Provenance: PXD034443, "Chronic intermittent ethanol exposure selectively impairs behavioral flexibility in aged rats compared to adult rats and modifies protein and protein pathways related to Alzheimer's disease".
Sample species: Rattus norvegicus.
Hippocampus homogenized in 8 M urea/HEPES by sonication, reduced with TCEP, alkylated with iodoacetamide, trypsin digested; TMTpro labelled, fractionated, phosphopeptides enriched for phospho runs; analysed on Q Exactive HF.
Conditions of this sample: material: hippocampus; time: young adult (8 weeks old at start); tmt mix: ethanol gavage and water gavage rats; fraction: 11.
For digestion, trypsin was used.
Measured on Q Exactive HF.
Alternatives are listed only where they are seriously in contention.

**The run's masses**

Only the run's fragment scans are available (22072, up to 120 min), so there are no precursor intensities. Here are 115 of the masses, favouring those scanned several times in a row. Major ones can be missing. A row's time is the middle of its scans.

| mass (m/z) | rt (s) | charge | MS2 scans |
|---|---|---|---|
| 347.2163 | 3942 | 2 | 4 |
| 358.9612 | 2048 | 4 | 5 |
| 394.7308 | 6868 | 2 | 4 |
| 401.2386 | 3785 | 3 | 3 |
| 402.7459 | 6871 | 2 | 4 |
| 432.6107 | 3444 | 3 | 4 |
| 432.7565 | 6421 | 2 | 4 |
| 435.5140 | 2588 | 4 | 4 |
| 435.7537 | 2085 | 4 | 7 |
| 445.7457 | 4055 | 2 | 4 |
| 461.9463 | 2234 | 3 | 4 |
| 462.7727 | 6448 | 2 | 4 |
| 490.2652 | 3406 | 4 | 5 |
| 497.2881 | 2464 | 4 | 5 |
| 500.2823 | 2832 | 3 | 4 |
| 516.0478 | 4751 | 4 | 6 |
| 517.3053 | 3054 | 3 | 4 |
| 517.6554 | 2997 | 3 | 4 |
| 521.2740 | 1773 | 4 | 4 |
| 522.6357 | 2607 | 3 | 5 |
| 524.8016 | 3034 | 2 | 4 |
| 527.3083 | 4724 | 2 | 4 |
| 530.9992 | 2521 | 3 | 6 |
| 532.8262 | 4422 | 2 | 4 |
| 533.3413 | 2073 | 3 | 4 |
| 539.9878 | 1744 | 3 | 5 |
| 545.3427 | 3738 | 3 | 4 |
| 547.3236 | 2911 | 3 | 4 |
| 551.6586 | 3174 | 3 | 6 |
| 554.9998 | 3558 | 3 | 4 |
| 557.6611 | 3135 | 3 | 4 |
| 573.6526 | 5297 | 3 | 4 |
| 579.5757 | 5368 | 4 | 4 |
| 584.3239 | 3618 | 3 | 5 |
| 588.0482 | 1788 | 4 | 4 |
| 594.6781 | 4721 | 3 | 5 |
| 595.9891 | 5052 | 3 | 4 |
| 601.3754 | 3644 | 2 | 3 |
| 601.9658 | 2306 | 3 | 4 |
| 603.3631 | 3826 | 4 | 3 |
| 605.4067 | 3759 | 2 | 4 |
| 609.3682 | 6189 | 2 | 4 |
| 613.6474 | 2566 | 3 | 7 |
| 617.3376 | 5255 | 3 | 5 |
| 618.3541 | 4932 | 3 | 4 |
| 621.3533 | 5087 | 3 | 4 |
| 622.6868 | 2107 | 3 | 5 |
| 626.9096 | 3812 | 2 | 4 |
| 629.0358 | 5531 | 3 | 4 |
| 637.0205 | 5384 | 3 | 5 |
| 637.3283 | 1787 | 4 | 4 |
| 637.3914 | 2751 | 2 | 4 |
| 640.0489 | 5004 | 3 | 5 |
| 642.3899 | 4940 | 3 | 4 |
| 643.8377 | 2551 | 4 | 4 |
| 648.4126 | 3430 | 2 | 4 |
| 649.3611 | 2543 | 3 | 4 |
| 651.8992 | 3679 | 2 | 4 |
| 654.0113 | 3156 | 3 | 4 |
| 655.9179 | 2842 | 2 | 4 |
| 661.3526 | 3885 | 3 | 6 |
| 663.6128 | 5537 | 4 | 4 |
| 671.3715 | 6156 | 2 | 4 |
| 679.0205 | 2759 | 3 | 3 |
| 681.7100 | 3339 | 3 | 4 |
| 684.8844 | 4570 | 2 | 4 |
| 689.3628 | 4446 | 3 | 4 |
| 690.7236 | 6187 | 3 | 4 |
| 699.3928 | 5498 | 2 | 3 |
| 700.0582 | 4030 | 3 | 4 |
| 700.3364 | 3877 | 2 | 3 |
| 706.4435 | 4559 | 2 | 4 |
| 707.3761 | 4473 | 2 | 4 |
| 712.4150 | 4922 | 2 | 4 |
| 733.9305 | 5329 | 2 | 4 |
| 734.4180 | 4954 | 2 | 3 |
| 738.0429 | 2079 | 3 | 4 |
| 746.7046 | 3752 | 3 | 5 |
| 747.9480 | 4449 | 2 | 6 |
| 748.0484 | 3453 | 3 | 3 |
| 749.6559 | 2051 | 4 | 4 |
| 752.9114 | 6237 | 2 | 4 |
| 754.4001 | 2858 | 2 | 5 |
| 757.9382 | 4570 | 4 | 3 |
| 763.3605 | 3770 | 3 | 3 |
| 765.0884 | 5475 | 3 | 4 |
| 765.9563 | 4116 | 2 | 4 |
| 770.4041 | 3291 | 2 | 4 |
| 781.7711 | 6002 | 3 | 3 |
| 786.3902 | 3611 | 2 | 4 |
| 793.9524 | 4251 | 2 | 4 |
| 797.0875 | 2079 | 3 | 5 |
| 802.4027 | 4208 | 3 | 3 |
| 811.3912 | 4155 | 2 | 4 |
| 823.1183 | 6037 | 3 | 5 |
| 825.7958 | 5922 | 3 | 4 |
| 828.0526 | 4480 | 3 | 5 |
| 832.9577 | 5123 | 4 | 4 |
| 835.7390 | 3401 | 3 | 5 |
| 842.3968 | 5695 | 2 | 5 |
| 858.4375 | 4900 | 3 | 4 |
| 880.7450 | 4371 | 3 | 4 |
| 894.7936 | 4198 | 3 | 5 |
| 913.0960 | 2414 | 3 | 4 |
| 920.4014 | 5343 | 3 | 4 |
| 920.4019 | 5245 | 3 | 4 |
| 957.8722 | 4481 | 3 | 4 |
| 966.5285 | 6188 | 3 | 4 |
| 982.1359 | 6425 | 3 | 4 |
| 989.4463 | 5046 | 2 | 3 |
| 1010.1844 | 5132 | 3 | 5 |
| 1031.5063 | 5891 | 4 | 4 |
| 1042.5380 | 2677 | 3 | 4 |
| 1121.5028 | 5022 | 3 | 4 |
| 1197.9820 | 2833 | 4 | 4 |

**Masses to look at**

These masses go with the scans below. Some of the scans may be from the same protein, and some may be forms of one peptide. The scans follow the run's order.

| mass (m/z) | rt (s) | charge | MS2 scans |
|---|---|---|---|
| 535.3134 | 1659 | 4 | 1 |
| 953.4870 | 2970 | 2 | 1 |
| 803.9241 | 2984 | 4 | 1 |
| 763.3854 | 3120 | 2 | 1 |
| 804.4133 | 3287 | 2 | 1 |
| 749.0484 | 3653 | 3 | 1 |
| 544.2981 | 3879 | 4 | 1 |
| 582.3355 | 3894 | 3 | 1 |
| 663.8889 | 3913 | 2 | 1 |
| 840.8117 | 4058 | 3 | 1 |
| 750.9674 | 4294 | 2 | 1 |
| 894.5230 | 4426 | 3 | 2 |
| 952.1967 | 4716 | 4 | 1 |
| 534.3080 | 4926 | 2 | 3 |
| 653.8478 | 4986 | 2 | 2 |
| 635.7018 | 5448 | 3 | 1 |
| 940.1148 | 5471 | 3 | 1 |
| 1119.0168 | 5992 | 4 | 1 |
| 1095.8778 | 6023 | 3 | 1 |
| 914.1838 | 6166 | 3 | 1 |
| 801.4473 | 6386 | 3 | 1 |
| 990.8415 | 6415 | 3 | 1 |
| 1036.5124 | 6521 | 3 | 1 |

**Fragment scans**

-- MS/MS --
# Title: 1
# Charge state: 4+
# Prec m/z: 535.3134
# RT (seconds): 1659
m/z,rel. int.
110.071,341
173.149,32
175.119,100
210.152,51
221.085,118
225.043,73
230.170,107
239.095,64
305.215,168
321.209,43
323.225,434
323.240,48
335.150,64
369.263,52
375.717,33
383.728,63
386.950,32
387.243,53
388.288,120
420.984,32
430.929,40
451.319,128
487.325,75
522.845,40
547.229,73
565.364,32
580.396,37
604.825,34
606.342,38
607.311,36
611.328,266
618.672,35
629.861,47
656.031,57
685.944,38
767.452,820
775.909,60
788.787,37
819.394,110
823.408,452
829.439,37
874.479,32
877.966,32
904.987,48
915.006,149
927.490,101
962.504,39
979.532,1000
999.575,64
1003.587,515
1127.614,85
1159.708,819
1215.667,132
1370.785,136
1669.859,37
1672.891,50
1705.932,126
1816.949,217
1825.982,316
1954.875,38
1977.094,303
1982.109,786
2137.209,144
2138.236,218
Putative peptide: (tmtpro)-K(tmtpro)VHADPDC(cam)RK(tmtpro) (very high, 99%)
Ion assignments:
110.071 immonium H
305.215 intact tag
369.263 b1++
375.717 y3-NH3++
387.243 b5+++
451.319 y1
487.325 b3++
522.845 b4++
767.452 y3
962.504 y5-NH3
979.532 y5
1159.708 b5
2138.236 parent

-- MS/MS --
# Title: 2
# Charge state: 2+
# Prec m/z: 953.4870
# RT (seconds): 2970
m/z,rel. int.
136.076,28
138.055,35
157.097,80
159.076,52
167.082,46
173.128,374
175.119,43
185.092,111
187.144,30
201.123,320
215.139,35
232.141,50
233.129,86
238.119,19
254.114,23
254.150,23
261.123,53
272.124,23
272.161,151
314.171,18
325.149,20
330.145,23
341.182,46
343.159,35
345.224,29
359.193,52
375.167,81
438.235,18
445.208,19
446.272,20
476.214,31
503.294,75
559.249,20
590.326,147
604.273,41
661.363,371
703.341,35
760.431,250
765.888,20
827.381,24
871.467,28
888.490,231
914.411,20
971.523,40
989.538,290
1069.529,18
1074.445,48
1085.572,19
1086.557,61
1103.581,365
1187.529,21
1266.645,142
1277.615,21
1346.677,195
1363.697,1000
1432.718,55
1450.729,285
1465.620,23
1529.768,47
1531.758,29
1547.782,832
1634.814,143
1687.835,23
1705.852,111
Putative peptide: TVASPSPYNTQVASGTLGR (very high, 99%)
Ion assignments:
136.076 immonium Y
157.097 int(SP-CO)
159.076 int(AS)
167.082 int(SP-H2O)
173.128 a2
175.119 y1
185.092 int(SP)
187.144 int(TL-CO)
201.123 b2
215.139 int(TL)
232.141 y2
233.129 int(PY-CO)
254.114 int(SPS-H2O)
254.150 b3-H2O
261.123 int(PY)
272.124 int(SPS)
272.161 b3
341.182 b4-H2O
343.159 int(ASPS)
345.224 y3
359.193 b4
375.167 int(PYN)
438.235 b5-H2O
445.208 int(PSPY)
446.272 y4
476.214 int(PYNT)
503.294 y5
559.249 int(PSPYN)
590.326 y6
604.273 int(PYNTQ)
661.363 y7
703.341 int(PYNTQV)
760.431 y8
765.888 y15-NH3++
871.467 y9-NH3
888.490 y9
971.523 y10-H2O
989.538 y10
1085.572 y11-H2O
1086.557 y11-NH3
1103.581 y11
1266.645 y12
1346.677 y13-NH3
1363.697 y13
1432.718 y14-H2O
1450.729 y14
1529.768 y15-H2O
1547.782 y15
1634.814 y16
1687.835 y17-H2O
1705.852 y17

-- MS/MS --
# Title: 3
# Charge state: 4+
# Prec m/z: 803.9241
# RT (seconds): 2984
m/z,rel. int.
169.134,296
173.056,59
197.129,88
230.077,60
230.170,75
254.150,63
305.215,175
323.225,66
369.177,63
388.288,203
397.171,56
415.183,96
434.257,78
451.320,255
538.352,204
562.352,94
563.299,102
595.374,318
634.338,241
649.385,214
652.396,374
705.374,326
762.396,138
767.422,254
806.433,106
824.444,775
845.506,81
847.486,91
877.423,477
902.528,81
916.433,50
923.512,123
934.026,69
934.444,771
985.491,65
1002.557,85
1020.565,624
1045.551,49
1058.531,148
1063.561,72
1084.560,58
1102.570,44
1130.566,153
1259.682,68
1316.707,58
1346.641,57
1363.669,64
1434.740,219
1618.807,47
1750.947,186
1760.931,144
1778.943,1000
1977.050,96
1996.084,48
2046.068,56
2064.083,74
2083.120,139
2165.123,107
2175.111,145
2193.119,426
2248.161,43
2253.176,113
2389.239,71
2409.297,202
Putative peptide: (tmtpro)-EEAAGDGPVSEK(tmtpro)PTSEPVGN(deam)GGSK(tmtpro) (very high, 99%)
Ion assignments:
169.134 int(PV-CO)
173.056 int(GD)
197.129 int(PV)
230.077 int(GDG)
254.150 int(GPV)
305.215 intact tag
369.177 int(DGPV)
415.183 int(PTSE)
434.257 b1
451.320 y1
538.352 y2
562.352 int(EK(tmtpro))
563.299 b2
595.374 y3
634.338 b3
649.385 int(SEK(tmtpro))
652.396 y4
705.374 b4
762.396 b5
767.422 y5
806.433 y6-H2O
824.444 y6
845.506 int(PVSEK(tmtpro))
877.423 b6
916.433 b7-H2O
923.512 y7
934.026 y13++
934.444 b7
1002.557 y8-H2O
1020.565 y8
1102.570 a9
1130.566 b9
1346.641 b11
1434.740 y12
1750.947 a12
1760.931 b12-H2O
1778.943 b12
1977.050 b14
1996.084 y14
2046.068 b15-H2O
2064.083 b15
2083.120 y15
2165.123 a16
2175.111 b16-H2O
2193.119 b16
2389.239 b18

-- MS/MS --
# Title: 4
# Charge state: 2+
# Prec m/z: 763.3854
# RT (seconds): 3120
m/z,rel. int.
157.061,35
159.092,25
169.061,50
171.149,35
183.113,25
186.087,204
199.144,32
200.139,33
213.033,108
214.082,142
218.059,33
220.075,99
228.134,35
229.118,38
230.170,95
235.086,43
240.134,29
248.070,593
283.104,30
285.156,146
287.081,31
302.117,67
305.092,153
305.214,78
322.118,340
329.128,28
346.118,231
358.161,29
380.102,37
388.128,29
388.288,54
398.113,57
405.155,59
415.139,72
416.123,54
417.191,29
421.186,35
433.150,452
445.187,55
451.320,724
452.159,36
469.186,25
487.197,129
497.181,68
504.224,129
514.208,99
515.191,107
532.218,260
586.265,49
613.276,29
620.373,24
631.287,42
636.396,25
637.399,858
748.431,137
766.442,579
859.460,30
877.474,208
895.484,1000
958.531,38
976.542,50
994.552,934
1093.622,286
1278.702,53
Putative peptide: SC(cam)GQVVEEWK(tmtpro) (very high, 99%)
Ion assignments:
159.092 immonium W
171.149 int(VV-CO)
186.087 int(GQ)
199.144 int(VV)
200.139 int(QV-CO)
218.059 int(C(cam)G)
220.075 a2
228.134 int(QV)
229.118 int(VE)
248.070 b2
285.156 int(GQV)
287.081 b3-H2O
305.092 b3
305.214 intact tag
346.118 int(C(cam)GQ)
358.161 int(VEE)
405.155 a4
415.139 b4-H2O
416.123 b4-NH3
433.150 b4
445.187 int(C(cam)GQV)
451.320 y1
504.224 a5
514.208 b5-H2O
515.191 b5-NH3
532.218 b5
613.276 b6-H2O
620.373 y2-NH3
631.287 b6
637.399 y2
748.431 y3-H2O
766.442 y3
877.474 y4-H2O
895.484 y4
976.542 y5-H2O
994.552 y5
1093.622 y6
1278.702 y8

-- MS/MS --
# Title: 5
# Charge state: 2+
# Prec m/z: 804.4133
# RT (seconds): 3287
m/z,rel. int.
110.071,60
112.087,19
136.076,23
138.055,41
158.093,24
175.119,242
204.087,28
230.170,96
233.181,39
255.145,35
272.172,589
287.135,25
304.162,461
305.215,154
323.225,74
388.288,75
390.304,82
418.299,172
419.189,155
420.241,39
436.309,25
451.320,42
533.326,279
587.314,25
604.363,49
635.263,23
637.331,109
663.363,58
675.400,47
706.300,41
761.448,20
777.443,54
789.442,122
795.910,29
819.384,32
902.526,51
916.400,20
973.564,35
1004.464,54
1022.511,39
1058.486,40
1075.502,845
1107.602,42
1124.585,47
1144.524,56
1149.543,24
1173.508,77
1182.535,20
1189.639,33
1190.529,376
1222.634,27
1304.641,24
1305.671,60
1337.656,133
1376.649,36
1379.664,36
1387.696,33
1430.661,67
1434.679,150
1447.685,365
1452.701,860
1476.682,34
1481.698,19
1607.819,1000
Putative peptide: (tmtpro)-IN(deam)AANIATDDER (very high, 99%)
Ion assignments:
112.087 immonium R-NH3
158.093 y1-NH3
175.119 y1
287.135 y2-NH3
304.162 y2
305.215 intact tag
390.304 a1
418.299 b1
419.189 y3
533.326 b2
604.363 b3
635.263 y5
675.400 b4
706.300 y6
761.448 a5
789.442 b5
819.384 y7
902.526 b6
916.400 y8-NH3
973.564 b7
1004.464 y9
1075.502 y10
1173.508 y11-NH3
1189.639 b9
1190.529 y11
1607.819 parent

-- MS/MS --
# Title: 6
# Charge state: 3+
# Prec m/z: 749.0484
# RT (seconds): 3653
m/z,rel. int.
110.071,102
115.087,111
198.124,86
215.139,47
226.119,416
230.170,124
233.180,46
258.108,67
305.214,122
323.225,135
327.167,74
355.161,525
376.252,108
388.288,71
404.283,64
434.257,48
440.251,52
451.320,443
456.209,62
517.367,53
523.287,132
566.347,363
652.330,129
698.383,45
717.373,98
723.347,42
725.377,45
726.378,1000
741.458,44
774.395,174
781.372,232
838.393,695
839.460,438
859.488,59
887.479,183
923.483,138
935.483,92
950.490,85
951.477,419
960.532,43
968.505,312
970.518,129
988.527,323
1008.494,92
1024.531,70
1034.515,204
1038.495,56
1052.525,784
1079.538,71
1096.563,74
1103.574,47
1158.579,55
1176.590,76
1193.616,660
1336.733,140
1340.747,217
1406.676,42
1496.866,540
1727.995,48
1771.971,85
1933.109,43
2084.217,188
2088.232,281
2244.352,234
Putative peptide: (tmtpro)-AM(ox)EEGLTPQEIC(cam)DK(tmtpro) (very high, 99%)
Ion assignments:
198.124 int(PQ-CO)
215.139 int(LT)
226.119 int(PQ)
258.108 int(QE)
305.214 intact tag
327.167 int(TPQ)
355.161 int(PQE)
376.252 b1
440.251 int(LTPQ)
451.320 y1
456.209 int(TPQE)
523.287 b2
566.347 y2
652.330 b3
717.373 b4-CH4SO
726.378 y3
774.395 b5-CH4SO
781.372 b4
838.393 b5
839.460 y4
887.479 b6-CH4SO
923.483 a6
950.490 y5-H2O
951.477 b6
968.505 y5
988.527 b7-CH4SO
1024.531 a7
1034.515 b7-H2O
1052.525 b7
1079.538 y6-NH3
1096.563 y6
1176.590 y7-NH3
1193.616 y7
1406.676 b10

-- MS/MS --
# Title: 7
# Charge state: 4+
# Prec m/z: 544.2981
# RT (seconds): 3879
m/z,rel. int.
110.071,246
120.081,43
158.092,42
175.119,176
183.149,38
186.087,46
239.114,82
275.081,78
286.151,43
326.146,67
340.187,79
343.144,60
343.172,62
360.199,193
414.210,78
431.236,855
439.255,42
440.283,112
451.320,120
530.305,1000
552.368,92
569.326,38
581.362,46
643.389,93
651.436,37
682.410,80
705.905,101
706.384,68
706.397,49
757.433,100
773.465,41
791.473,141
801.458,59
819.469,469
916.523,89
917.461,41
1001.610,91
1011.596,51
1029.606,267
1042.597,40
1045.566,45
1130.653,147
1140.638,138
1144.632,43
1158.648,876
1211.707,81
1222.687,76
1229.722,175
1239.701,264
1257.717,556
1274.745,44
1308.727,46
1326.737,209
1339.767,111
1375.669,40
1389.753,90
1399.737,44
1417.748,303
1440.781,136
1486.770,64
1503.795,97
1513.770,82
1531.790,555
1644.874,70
Putative peptide: (tmtpro)-HTYLPLEVC(cam)NIVAGQR (very high, 99%)
Ion assignments:
110.071 immonium H
158.092 y1-NH3
175.119 y1
186.087 int(GQ)
275.081 int(C(cam)N)
286.151 y2-NH3
340.187 int(PLE)
343.172 y3-NH3
360.199 y3
414.210 y4-NH3
431.236 y4
439.255 int(PLEV)
530.305 y5
643.389 y6
706.384 b3
757.433 y7
791.473 a4
801.458 b4-H2O
819.469 b4
916.523 b5
917.461 y8
1001.610 a6
1011.596 b6-H2O
1029.606 b6
1130.653 a7
1140.638 b7-H2O
1158.648 b7
1229.722 a8
1239.701 b8-H2O
1257.717 b8
1389.753 a9
1399.737 b9-H2O
1417.748 b9
1503.795 a10
1513.770 b10-H2O
1531.790 b10
1644.874 b11

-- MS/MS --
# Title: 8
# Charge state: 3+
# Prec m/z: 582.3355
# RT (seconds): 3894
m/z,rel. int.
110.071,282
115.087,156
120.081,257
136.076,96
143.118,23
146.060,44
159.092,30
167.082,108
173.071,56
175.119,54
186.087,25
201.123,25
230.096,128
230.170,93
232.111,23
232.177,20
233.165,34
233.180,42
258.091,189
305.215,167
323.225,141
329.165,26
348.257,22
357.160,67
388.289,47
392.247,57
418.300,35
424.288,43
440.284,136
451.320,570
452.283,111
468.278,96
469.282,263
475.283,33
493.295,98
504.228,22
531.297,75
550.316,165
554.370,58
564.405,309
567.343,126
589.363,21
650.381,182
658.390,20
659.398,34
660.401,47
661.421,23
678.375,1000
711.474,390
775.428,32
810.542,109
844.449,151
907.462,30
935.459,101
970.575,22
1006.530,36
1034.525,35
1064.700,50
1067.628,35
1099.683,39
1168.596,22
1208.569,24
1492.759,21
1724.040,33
Putative peptide: (tmtpro)-STGQPC(cam)VFIK(tmtpro) (very high, 99%)
Ion assignments:
120.081 immonium F
186.087 int(GQ)
230.096 int(PC(cam)-CO)
258.091 int(PC(cam))
305.215 intact tag
357.160 int(PC(cam)V)
392.247 b1
451.320 y1
475.283 b2-H2O
493.295 b2
504.228 int(PC(cam)VF)
550.316 b3
564.405 y2
650.381 a4
678.375 b4
711.474 y3
775.428 b5
810.542 y4
907.462 a6
935.459 b6
970.575 y5
1006.530 a7
1034.525 b7
1067.628 y6

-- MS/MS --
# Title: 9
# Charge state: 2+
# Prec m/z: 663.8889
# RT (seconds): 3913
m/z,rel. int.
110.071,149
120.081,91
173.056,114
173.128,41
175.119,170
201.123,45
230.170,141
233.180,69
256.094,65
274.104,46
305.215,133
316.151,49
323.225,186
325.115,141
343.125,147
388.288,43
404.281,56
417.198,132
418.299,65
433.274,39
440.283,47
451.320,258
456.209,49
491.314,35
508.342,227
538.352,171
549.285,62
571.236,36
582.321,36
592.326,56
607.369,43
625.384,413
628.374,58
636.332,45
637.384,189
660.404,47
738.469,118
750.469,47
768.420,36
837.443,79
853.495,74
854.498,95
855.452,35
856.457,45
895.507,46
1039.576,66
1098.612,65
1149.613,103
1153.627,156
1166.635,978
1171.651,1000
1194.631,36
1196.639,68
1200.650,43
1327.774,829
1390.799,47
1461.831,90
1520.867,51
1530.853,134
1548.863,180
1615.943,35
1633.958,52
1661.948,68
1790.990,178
Putative peptide: (tmtpro)-QSFTSLALR (high, 90%)
Ion assignments:
120.081 immonium F
175.119 y1
305.215 intact tag
433.274 b1
660.404 y6
768.420 b4
837.443 b5-H2O
855.452 b5
1039.576 b7

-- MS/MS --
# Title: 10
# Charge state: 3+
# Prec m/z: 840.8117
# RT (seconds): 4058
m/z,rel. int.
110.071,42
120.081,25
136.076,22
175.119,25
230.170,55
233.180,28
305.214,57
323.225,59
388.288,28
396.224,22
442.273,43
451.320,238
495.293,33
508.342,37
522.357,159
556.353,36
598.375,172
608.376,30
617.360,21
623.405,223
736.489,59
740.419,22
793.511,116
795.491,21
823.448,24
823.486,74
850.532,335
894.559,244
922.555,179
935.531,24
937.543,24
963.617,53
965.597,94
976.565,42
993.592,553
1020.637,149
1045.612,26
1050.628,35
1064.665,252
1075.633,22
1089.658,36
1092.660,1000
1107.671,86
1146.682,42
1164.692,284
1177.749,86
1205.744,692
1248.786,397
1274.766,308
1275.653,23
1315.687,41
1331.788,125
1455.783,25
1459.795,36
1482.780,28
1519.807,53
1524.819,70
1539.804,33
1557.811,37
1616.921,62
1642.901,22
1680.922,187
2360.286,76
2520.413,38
Putative peptide: (tmtpro)-HRPQVAVIC(triox)GSGLGGLTAK(tmtpro) (high, 90%)
Ion assignments:
110.071 immonium H
305.214 intact tag
396.224 int(PQVA)
442.273 b1
451.320 y1
495.293 int(PQVAV)
522.357 y2
598.375 b2
608.376 int(PQVAVI)
623.405 y3
736.489 y4
793.511 y5
795.491 a4
823.486 b4
850.532 y6
894.559 a5
922.555 b5
963.617 y7
965.597 a6
976.565 b6-NH3
993.592 b6
1020.637 y8
1064.665 a7
1075.633 b7-NH3
1089.658 y9-H2O
1092.660 b7
1107.671 y9
1146.682 y10-H2O
1164.692 y10
1177.749 a8
1205.744 b8
1315.687 y11
1482.780 b11-H2O
1539.804 b12-H2O
1557.811 b12
1680.922 y15-NH3
2520.413 parent

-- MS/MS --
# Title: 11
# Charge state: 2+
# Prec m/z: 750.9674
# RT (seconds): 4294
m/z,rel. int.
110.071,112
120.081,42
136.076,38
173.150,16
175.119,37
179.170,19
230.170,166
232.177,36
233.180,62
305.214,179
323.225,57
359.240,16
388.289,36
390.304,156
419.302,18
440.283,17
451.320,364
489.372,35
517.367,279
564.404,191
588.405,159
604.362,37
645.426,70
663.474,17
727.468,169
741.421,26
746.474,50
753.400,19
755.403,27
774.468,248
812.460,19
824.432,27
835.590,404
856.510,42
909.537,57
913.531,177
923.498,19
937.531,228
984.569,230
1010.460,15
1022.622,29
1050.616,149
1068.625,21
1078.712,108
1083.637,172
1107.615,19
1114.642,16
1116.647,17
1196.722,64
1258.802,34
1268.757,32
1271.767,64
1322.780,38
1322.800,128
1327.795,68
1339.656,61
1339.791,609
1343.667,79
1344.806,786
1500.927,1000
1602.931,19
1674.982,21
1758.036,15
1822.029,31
Putative peptide: (tmtpro)-LVAGEYLK(tmtpro) (very high, 99%)
Ion assignments:
136.076 immonium Y
305.214 intact tag
390.304 a1
451.320 y1
489.372 a2
517.367 b2
564.404 y2
588.405 b3
645.426 b4
727.468 y3
746.474 a5
774.468 b5
856.510 y4
909.537 a6
913.531 y5
937.531 b6
984.569 y6
1022.622 a7
1050.616 b7
1083.637 y7
1500.927 parent

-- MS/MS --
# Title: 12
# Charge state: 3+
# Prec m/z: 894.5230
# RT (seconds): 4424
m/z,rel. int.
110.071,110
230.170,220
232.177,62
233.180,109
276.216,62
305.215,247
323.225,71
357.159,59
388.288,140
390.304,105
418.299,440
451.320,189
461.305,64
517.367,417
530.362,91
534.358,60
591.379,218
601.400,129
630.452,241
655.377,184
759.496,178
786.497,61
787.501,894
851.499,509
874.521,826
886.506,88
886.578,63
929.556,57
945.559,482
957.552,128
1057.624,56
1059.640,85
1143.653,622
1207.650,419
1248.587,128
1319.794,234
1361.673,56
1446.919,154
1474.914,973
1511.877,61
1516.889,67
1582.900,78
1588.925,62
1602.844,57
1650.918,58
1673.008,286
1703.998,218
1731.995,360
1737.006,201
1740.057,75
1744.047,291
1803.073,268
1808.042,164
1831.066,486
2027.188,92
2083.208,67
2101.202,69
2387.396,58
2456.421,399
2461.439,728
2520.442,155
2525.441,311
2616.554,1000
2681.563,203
Putative peptide: (tmtpro)-LVIEDAPK(tmtpro)PC(cam)VPVGM(ox)K(tmtpro) (very high, 99%)
Ion assignments:
305.215 intact tag
357.159 int(PC(cam)V)
390.304 a1
418.299 b1
451.320 y1
517.367 b2
530.362 int(PK(tmtpro))
534.358 y2-CH4SO
591.379 y3-CH4SO
601.400 int(APK(tmtpro))
630.452 b3
655.377 y3
759.496 b4
787.501 y5-CH4SO
851.499 y5
874.521 b5
945.559 b6
1143.653 y8-CH4SO
1207.650 y8
1446.919 a8
1474.914 b8
1673.008 y10-CH4SO
1703.998 a10
1731.995 b10
1737.006 y10
1744.047 y11-CH4SO
1803.073 a11
1808.042 y11
1831.066 b11
2027.188 b13
2101.202 y14-CH4SO
2681.563 parent

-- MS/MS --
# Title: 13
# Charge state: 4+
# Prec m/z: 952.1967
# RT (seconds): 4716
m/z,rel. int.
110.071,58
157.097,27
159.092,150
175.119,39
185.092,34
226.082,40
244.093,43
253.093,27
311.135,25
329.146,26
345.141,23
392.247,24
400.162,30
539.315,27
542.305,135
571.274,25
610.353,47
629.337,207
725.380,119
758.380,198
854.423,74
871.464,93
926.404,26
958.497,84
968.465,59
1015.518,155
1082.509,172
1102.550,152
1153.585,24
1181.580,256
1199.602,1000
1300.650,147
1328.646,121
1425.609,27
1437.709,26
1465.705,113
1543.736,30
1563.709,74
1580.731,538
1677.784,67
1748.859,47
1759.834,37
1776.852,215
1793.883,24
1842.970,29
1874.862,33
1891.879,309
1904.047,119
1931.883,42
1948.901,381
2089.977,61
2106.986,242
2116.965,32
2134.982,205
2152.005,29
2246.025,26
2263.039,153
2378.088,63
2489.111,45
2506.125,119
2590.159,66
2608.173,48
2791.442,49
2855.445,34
Putative peptide: (tmtpro)-SFADENNVFHDPVDGWQNETPSGSLESPAQAR (very high, 99%)
Ion assignments:
110.071 immonium H
157.097 int(PS-CO)
159.092 immonium W
175.119 y1
185.092 int(PS)
226.082 int(EN-H2O)
244.093 int(EN)
253.093 int(HD)
329.146 int(PSGS)
345.141 int(NET)
392.247 b1
400.162 int(FHD)
539.315 b2
542.305 y5
571.274 int(PSGSLE)
610.353 b3
629.337 y6
725.380 b4
758.380 y7
854.423 b5
871.464 y8
958.497 y9
968.465 b6
1015.518 y10
1082.509 b7
1102.550 y11
1153.585 a8
1181.580 b8
1199.602 y12
1300.650 y13
1328.646 b9
1437.709 a10
1465.705 b10
1543.736 y15
1563.709 b11-NH3
1580.731 b11
1677.784 b12
1748.859 a13
1759.834 b13-NH3
1776.852 b13
1874.862 b14-NH3
1891.879 b14
1931.883 b15-NH3
1948.901 b15
2106.986 a16
2116.965 b16-H2O
2134.982 b16
2246.025 b17-NH3
2263.039 b17
2489.111 b19-NH3
2506.125 b19
2590.159 b20-NH3
2608.173 y24-NH3

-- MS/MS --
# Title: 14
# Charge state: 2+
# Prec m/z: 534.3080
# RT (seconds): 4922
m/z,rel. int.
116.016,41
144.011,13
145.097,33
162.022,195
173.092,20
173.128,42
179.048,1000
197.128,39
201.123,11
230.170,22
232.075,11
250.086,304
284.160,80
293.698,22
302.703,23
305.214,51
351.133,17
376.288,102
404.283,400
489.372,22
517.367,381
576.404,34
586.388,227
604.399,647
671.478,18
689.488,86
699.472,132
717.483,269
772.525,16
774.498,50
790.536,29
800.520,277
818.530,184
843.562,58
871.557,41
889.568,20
Putative peptide: (tmtpro)-VISLTAC(cam) (very high, 99%)
Ion assignments:
145.097 int(TA-CO)
173.092 int(TA)
173.128 int(IS-CO)
179.048 y1
201.123 int(IS)
232.075 y2-H2O
250.086 y2
305.214 intact tag
351.133 y3
376.288 a1
404.283 b1
489.372 a2
517.367 b2
576.404 a3
586.388 b3-H2O
604.399 b3
689.488 a4
699.472 b4-H2O
717.483 b4
790.536 a5
800.520 b5-H2O
818.530 b5
871.557 b6-H2O
889.568 b6

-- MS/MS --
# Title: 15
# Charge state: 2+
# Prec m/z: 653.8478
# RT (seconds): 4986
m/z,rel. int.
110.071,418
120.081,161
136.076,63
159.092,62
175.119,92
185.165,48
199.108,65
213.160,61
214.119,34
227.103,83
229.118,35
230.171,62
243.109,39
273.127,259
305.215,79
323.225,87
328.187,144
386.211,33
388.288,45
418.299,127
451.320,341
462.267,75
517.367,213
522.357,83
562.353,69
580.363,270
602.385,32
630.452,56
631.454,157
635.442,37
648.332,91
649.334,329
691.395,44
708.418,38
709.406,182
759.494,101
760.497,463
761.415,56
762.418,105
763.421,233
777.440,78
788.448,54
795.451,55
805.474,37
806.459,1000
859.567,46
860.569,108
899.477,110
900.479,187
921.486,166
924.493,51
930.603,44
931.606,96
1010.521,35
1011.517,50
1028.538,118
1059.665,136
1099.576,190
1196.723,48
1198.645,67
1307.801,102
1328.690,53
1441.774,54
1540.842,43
Putative peptide: (ac)-MVLDPEEK(tmtpro) (very high, 99%)
Ion assignments:
273.127 b2
305.215 intact tag
328.187 int(VLD)
386.211 b3
451.320 y1
562.353 y2-H2O
580.363 y2
691.395 y3-H2O
709.406 y3
788.448 y4-H2O
806.459 y4
921.486 y5
Likely co-fragmented peptide: (tmtpro)-LVLEVAQHLGESTVR [z=3] - y1 175.119, y4 462.267, b2 517.367, b3 630.452, y6 648.332, b4 759.494, y7 761.415, b9 1307.801

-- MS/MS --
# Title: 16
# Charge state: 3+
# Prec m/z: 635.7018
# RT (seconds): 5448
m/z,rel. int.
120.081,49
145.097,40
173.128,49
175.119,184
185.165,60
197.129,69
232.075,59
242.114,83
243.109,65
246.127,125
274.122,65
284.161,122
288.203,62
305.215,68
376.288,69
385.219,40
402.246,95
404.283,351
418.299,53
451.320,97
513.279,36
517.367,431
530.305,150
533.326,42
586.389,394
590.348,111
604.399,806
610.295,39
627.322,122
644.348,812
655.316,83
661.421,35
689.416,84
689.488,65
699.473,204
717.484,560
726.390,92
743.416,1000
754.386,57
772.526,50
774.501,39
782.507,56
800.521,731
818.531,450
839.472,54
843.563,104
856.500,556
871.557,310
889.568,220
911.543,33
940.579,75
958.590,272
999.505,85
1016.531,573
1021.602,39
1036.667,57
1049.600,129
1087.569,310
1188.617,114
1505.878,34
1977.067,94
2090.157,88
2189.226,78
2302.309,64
Compared with scan 14, the neutral mass is about 837.48 Da heavier. Shared peaks include scan 14's b1, b2, b3, b4, b5 and b6. Shifted by that mass: scan 14's y1 to 1016.531 (y8 here), y2 to 1087.569 (y9 here), y3 to 1188.617 (y10 here).
Putative peptide: (tmtpro)-VISLTAC(cam)LVNQNLR (very high, 99%)
Ion assignments:
175.119 y1
232.075 int(AC(cam))
243.109 int(NQ)
246.127 int(C(cam)L-CO)
274.122 int(C(cam)L)
288.203 y2
305.215 intact tag
376.288 a1
385.219 y3-NH3
402.246 y3
404.283 b1
513.279 y4-NH3
517.367 b2
530.305 y4
586.389 b3-H2O
604.399 b3
627.322 y5-NH3
644.348 y5
689.488 a4
699.473 b4-H2O
717.484 b4
726.390 y6-NH3
743.416 y6
800.521 b5-H2O
818.531 b5
839.472 y7-NH3
856.500 y7
871.557 b6-H2O
889.568 b6
999.505 y8-NH3
1016.531 y8
1021.602 a7
1049.600 b7
1087.569 y9
1188.617 y10

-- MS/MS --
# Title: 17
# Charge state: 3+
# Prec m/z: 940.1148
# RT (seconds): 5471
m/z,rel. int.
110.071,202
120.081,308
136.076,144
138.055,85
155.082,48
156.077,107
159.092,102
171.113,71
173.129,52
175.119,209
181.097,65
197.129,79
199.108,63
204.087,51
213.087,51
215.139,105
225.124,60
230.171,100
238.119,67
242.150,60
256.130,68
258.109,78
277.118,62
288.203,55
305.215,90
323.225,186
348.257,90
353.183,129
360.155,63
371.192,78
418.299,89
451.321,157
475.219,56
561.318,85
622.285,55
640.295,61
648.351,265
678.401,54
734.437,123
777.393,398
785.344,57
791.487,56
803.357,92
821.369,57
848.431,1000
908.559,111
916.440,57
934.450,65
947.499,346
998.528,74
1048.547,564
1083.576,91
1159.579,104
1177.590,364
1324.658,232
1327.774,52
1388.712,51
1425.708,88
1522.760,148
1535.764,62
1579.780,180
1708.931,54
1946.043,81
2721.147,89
Putative peptide: ELQEGTYIM(ox)SAGPTFETVAESC(cam)LLR (very high, 99%)
Ion assignments:
120.081 immonium F
136.076 immonium Y
155.082 int(GP)
171.113 int(VA)
175.119 y1
181.097 int(PT-H2O)
199.108 int(PT)
215.139 a2
225.124 b2-H2O
238.119 int(GPT-H2O)
242.150 int(LQ)
256.130 int(GPT)
258.109 int(QE)
277.118 int(FE)
288.203 y2
353.183 b3-H2O
371.192 b3
475.219 int(PTFE)
561.318 y4
640.295 b6-H2O
648.351 y5
777.393 y6
803.357 b7-H2O
821.369 b7
848.431 y7
916.440 b8-H2O
934.450 b8
947.499 y8
1048.547 y9
1159.579 y10-H2O
1177.590 y10
1324.658 y11
1425.708 y12
1522.760 y13
1579.780 y14

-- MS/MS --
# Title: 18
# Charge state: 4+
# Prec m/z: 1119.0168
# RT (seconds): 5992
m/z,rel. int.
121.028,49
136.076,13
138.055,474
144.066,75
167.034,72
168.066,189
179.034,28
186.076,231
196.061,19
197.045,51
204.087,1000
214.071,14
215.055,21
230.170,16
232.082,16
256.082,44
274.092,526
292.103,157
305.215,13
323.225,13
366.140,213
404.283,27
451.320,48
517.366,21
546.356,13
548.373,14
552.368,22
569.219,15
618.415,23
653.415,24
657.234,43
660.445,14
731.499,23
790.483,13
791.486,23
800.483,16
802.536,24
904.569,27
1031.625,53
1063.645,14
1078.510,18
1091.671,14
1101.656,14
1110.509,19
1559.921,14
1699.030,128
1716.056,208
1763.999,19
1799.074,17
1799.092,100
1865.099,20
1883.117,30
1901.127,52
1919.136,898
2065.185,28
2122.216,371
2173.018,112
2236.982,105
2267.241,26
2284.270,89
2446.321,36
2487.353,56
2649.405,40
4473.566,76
Putative peptide: (tmtpro)-VLTLAN(HexNAc6Hex5Fuc1NeuAc2)FTTK(tmtpro) (high, 90%)
Ion assignments:
138.055 oxonium HexNAc fragment
144.066 oxonium HexNAc fragment
168.066 oxonium HexNAc-2H2O
186.076 oxonium HexNAc-H2O
204.087 oxonium HexNAc
274.092 oxonium NeuAc-H2O
292.103 oxonium NeuAc
305.215 intact tag
366.140 oxonium HexHexNAc
404.283 b1
451.320 y1
517.366 b2
552.368 y2
618.415 b3
653.415 y3
657.234 oxonium HexHexNAcNeuAc
731.499 b4
800.483 y4
802.536 b5
1063.645 b7
1716.056 Y0
1919.136 Y1
2065.185 Y1+Fuc
2122.216 Y2
2284.270 Y3
2446.321 Y4

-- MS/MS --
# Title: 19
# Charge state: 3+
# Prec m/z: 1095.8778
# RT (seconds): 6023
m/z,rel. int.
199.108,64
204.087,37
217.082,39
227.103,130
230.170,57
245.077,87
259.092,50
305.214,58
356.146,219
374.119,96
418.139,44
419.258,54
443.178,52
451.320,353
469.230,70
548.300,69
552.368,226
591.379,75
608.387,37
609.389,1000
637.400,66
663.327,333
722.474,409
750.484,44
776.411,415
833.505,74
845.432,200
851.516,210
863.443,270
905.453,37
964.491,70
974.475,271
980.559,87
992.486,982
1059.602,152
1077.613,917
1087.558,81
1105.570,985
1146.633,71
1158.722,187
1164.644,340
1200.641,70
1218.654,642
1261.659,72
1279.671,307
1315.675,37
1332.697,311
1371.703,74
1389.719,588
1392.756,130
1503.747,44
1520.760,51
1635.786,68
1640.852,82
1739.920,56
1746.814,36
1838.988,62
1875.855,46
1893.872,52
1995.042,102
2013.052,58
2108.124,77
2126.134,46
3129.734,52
Putative peptide: (tmtpro)-NEDLSELLNGMDEELDSPEELGTK(tmtpro) (very high, 99%)
Ion assignments:
199.108 int(PE-CO)
217.082 int(SE)
227.103 int(PE)
245.077 int(ED)
259.092 int(EE)
305.214 intact tag
356.146 int(PEE)
374.119 int(DEE)
418.139 int(NGMD)
419.258 b1
443.178 int(SPEE)
451.320 y1
469.230 int(PEEL)
548.300 b2
552.368 y2
591.379 y3-H2O
609.389 y3
663.327 b3
722.474 y4
776.411 b4
833.505 y5-H2O
845.432 b5-H2O
851.516 y5
863.443 b5
964.491 a6
974.475 b6-H2O
980.559 y6
992.486 b6
1059.602 y7-H2O
1077.613 y7
1087.558 b7-H2O
1105.570 b7
1146.633 y8-H2O
1164.644 y8
1200.641 b8-H2O
1218.654 b8
1261.659 y9-H2O
1279.671 y9
1315.675 b9-NH3
1332.697 b9
1371.703 b10-H2O
1389.719 b10
1392.756 y10
1520.760 b11
1635.786 b12
1746.814 b13-H2O
1875.855 b14-H2O
1893.872 b14

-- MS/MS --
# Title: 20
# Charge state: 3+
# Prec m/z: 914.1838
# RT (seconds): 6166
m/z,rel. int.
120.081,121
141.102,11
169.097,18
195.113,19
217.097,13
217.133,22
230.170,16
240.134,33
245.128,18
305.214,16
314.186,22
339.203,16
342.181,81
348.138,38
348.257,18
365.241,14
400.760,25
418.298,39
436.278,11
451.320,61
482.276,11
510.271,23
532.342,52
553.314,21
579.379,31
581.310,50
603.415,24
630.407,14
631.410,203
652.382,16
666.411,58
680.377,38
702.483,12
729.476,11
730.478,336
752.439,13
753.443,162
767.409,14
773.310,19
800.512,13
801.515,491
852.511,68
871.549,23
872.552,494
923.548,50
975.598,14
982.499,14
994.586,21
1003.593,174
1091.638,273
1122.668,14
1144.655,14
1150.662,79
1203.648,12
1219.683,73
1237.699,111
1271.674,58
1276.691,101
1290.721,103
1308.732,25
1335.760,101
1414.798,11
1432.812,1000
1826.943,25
Putative peptide: (tmtpro)-INVVAAMFSAPPFPAAVSSQK(tmtpro) (very high, 99%)
Ion assignments:
120.081 immonium F
141.102 int(AP-CO)
169.097 int(AP)
195.113 int(PP)
217.133 int(PF-CO)
240.134 int(PAA)
245.128 int(PF)
305.214 intact tag
339.203 int(PAAV)
342.181 int(PPF)
418.298 b1
451.320 y1
510.271 int(PPFPA)
532.342 b2
579.379 y2
581.310 int(PPFPAA)
603.415 a3
631.410 b3
666.411 y3
702.483 a4
730.478 b4
753.443 y4
801.515 b5
852.511 y5
872.552 b6
923.548 y6
975.598 a7
994.586 y7
1003.593 b7
1091.638 y8
1122.668 a8
1150.662 b8
1219.683 b9-H2O
1237.699 b9
1290.721 b10-H2O
1308.732 b10
1335.760 y10
1414.798 y11-H2O
1432.812 y11

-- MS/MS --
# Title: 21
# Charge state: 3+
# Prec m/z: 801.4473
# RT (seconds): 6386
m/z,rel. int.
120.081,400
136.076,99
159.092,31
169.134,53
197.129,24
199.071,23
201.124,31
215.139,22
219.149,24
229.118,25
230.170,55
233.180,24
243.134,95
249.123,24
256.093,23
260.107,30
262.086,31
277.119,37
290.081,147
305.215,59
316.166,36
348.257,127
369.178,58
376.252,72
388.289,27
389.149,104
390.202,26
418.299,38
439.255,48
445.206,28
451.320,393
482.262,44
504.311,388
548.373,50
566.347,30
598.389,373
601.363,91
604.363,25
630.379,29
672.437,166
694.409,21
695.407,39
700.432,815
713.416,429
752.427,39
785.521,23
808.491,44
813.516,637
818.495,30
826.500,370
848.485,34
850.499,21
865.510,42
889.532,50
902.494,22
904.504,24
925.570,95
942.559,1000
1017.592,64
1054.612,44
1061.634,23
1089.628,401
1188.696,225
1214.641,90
Putative peptide: (tmtpro)-AQPVIEFVC(cam)EVLDFK(tmtpro) (very high, 99%)
Ion assignments:
120.081 immonium F
169.134 int(PV-CO)
197.129 int(PV)
201.124 int(EV-CO)
215.139 int(IE-CO)
229.118 int(EV)
243.134 int(IE)
249.123 int(EF-CO)
260.107 int(VC(cam))
262.086 int(C(cam)E-CO)
277.119 int(EF)
290.081 int(C(cam)E)
305.215 intact tag
348.257 a1
376.252 b1
389.149 int(VC(cam)E)
390.202 int(IEF)
439.255 int(PVIE)
451.320 y1
504.311 b2
598.389 y2
601.363 b3
672.437 a4
695.407 y3-H2O
700.432 b4
713.416 y3
785.521 a5
808.491 y4-H2O
813.516 b5
826.500 y4
925.570 y5
942.559 b6
1054.612 y6
1061.634 a7
1089.628 b7
1188.696 b8
1214.641 y7

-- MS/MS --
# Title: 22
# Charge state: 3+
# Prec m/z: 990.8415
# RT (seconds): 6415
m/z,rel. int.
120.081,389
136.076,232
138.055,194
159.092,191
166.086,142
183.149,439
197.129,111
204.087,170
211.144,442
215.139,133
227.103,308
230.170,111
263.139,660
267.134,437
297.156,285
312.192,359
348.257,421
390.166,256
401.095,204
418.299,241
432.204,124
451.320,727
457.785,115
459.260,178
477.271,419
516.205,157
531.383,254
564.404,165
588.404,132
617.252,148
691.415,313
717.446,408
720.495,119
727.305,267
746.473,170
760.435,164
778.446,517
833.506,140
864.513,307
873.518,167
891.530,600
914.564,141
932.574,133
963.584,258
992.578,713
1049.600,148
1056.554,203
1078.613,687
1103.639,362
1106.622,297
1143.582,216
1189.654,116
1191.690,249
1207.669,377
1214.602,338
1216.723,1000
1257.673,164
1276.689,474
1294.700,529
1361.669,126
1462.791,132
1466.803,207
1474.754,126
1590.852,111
Putative peptide: (tmtpro)-LLC(cam)SITGGTSPAQWEDITGTTPLTF (very high, 99%)
Ion assignments:
120.081 immonium F
159.092 immonium W
166.086 y1
267.134 y2
297.156 int(PAQ)
312.192 int(TPL)
418.299 b1
459.260 y4-H2O
477.271 y4
531.383 b2
691.415 b3
727.305 int(PAQWED)
760.435 b4-H2O
778.446 b4
873.518 b5-H2O
891.530 b5
992.578 b6
1049.600 b7
1106.622 b8
1189.654 b9-H2O
1207.669 b9
1276.689 b10-H2O
1294.700 b10
1462.791 b12
1590.852 b13

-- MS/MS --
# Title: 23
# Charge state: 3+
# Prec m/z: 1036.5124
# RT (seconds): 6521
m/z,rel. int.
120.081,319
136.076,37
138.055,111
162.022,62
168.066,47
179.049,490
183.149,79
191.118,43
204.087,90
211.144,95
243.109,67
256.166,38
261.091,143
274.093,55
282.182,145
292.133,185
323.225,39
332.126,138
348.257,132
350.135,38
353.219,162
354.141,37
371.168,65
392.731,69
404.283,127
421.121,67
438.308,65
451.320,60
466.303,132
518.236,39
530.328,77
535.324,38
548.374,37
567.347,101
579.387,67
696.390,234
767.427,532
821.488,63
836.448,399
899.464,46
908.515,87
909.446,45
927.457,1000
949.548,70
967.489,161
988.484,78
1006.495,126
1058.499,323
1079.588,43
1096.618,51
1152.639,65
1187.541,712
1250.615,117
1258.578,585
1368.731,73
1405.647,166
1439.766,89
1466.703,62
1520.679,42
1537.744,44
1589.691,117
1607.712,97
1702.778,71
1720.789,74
Putative peptide: (tmtpro)-VYEAC(cam)MEAFDSLPLAALLNQQFLC(cam) (very high, 99%)
Ion assignments:
120.081 immonium F
136.076 immonium Y
179.049 y1
183.149 int(LP-CO)
211.144 int(LP)
243.109 int(NQ)
256.166 int(LAA)
261.091 int(ME)
282.182 int(PLA)
292.133 y2
332.126 int(MEA)
350.135 int(FDS)
353.219 int(PLAA)
371.168 int(NQQ)
404.283 b1
421.121 int(C(cam)ME)
466.303 int(PLAAL)
518.236 int(NQQF)
567.347 b2
579.387 int(PLAALL)
696.390 b3
767.427 b4
899.464 a5
909.446 b5-H2O
927.457 b5
1058.499 b6
1187.541 b7
1258.578 b8
1405.647 b9
1520.679 b10
1589.691 b11-H2O
1607.712 b11
1702.778 b12-H2O
1720.789 b12

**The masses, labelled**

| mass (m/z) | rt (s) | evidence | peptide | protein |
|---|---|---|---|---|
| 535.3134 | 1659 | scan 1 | (tmtpro)-K(tmtpro)VHADPDC(cam)RK(tmtpro) | Psd |
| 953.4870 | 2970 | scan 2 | TVASPSPYNTQVASGTLGR | Ank3 |
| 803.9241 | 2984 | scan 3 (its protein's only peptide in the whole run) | (tmtpro)-EEAAGDGPVSEK(tmtpro)PTSEPVGN(deam)GGSK(tmtpro) | Otud7b (rests on one peptide) |
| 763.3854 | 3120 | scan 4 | SC(cam)GQVVEEWK(tmtpro) | Atp1b2 |
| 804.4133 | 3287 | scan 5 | (tmtpro)-IN(deam)AANIATDDER | Atp1b2 |
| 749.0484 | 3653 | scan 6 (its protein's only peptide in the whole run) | (tmtpro)-AM(ox)EEGLTPQEIC(cam)DK(tmtpro) | Mars1 (rests on one peptide) |
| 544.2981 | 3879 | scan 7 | (tmtpro)-HTYLPLEVC(cam)NIVAGQR | Ago2 |
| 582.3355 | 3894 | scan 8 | (tmtpro)-STGQPC(cam)VFIK(tmtpro) | Atp1b2 |
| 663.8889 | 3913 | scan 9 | (tmtpro)-QSFTSLALR | Ank3 |
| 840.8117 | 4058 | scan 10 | (tmtpro)-HRPQVAVIC(triox)GSGLGGLTAK(tmtpro) | Pnp |
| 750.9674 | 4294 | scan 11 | (tmtpro)-LVAGEYLK(tmtpro) | Psd |
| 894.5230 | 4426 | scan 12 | (tmtpro)-LVIEDAPK(tmtpro)PC(cam)VPVGM(ox)K(tmtpro) | Ank3 |
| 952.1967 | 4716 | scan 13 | (tmtpro)-SFADENNVFHDPVDGWQNETPSGSLESPAQAR | Ank3 |
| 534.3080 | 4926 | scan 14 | (tmtpro)-VISLTAC(cam) | Thy1 |
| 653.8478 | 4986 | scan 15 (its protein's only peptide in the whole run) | (ac)-MVLDPEEK(tmtpro) | Slc11a2 (rests on one peptide) |
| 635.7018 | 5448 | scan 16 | (tmtpro)-VISLTAC(cam)LVNQNLR | Thy1 |
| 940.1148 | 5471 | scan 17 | ELQEGTYIM(ox)SAGPTFETVAESC(cam)LLR | Pnp |
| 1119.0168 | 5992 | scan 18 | (tmtpro)-VLTLAN(HexNAc6Hex5Fuc1NeuAc2)FTTK(tmtpro) | Thy1 |
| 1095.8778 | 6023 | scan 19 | (tmtpro)-NEDLSELLNGMDEELDSPEELGTK(tmtpro) | Ank3 |
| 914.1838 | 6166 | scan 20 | (tmtpro)-INVVAAMFSAPPFPAAVSSQK(tmtpro) | Psd |
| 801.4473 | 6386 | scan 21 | (tmtpro)-AQPVIEFVC(cam)EVLDFK(tmtpro) | Ago2 |
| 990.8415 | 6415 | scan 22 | (tmtpro)-LLC(cam)SITGGTSPAQWEDITGTTPLTF | Ank3 |
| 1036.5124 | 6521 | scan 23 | (tmtpro)-VYEAC(cam)MEAFDSLPLAALLNQQFLC(cam) | Ppp3cb |

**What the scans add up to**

- Scans 1, 11 and 20: 3 peptides of PH and SEC7 domain-containing protein 1 (Psd, Q9ESQ7). These scans cover residues 214-221, 391-400 and 489-509 of its 649 residues.
- Scans 2, 9, 12, 13, 19 and 22: 6 peptides of Ankyrin-3 (Ank3, O70511). These scans cover residues 1105-1128, 1252-1276, 1457-1465, 1582-1600, 2431-2462 and 2559-2574 of its 2622 residues.
- Scans 4, 5 and 8: 3 peptides of Sodium/potassium-transporting ATPase subunit beta-2 (Atp1b2, P13638). These scans cover residues 9-18, 172-181 and 263-274 of its 290 residues.
- Scans 7 and 21: 2 peptides of Protein argonaute-2 (Ago2, Q9QZ81). These scans cover residues 228-242 and 337-352 of its 860 residues.
- Scans 10 and 17: 2 peptides of Purine nucleoside phosphorylase (Pnp, P85973). These scans cover residues 23-41 and 186-210 of its 289 residues.
- Scans 14, 16 and 18: 3 peptides of Thy-1 membrane glycoprotein (Thy1, P01830). These scans cover residues 22-35 and 88-97 of its 161 residues.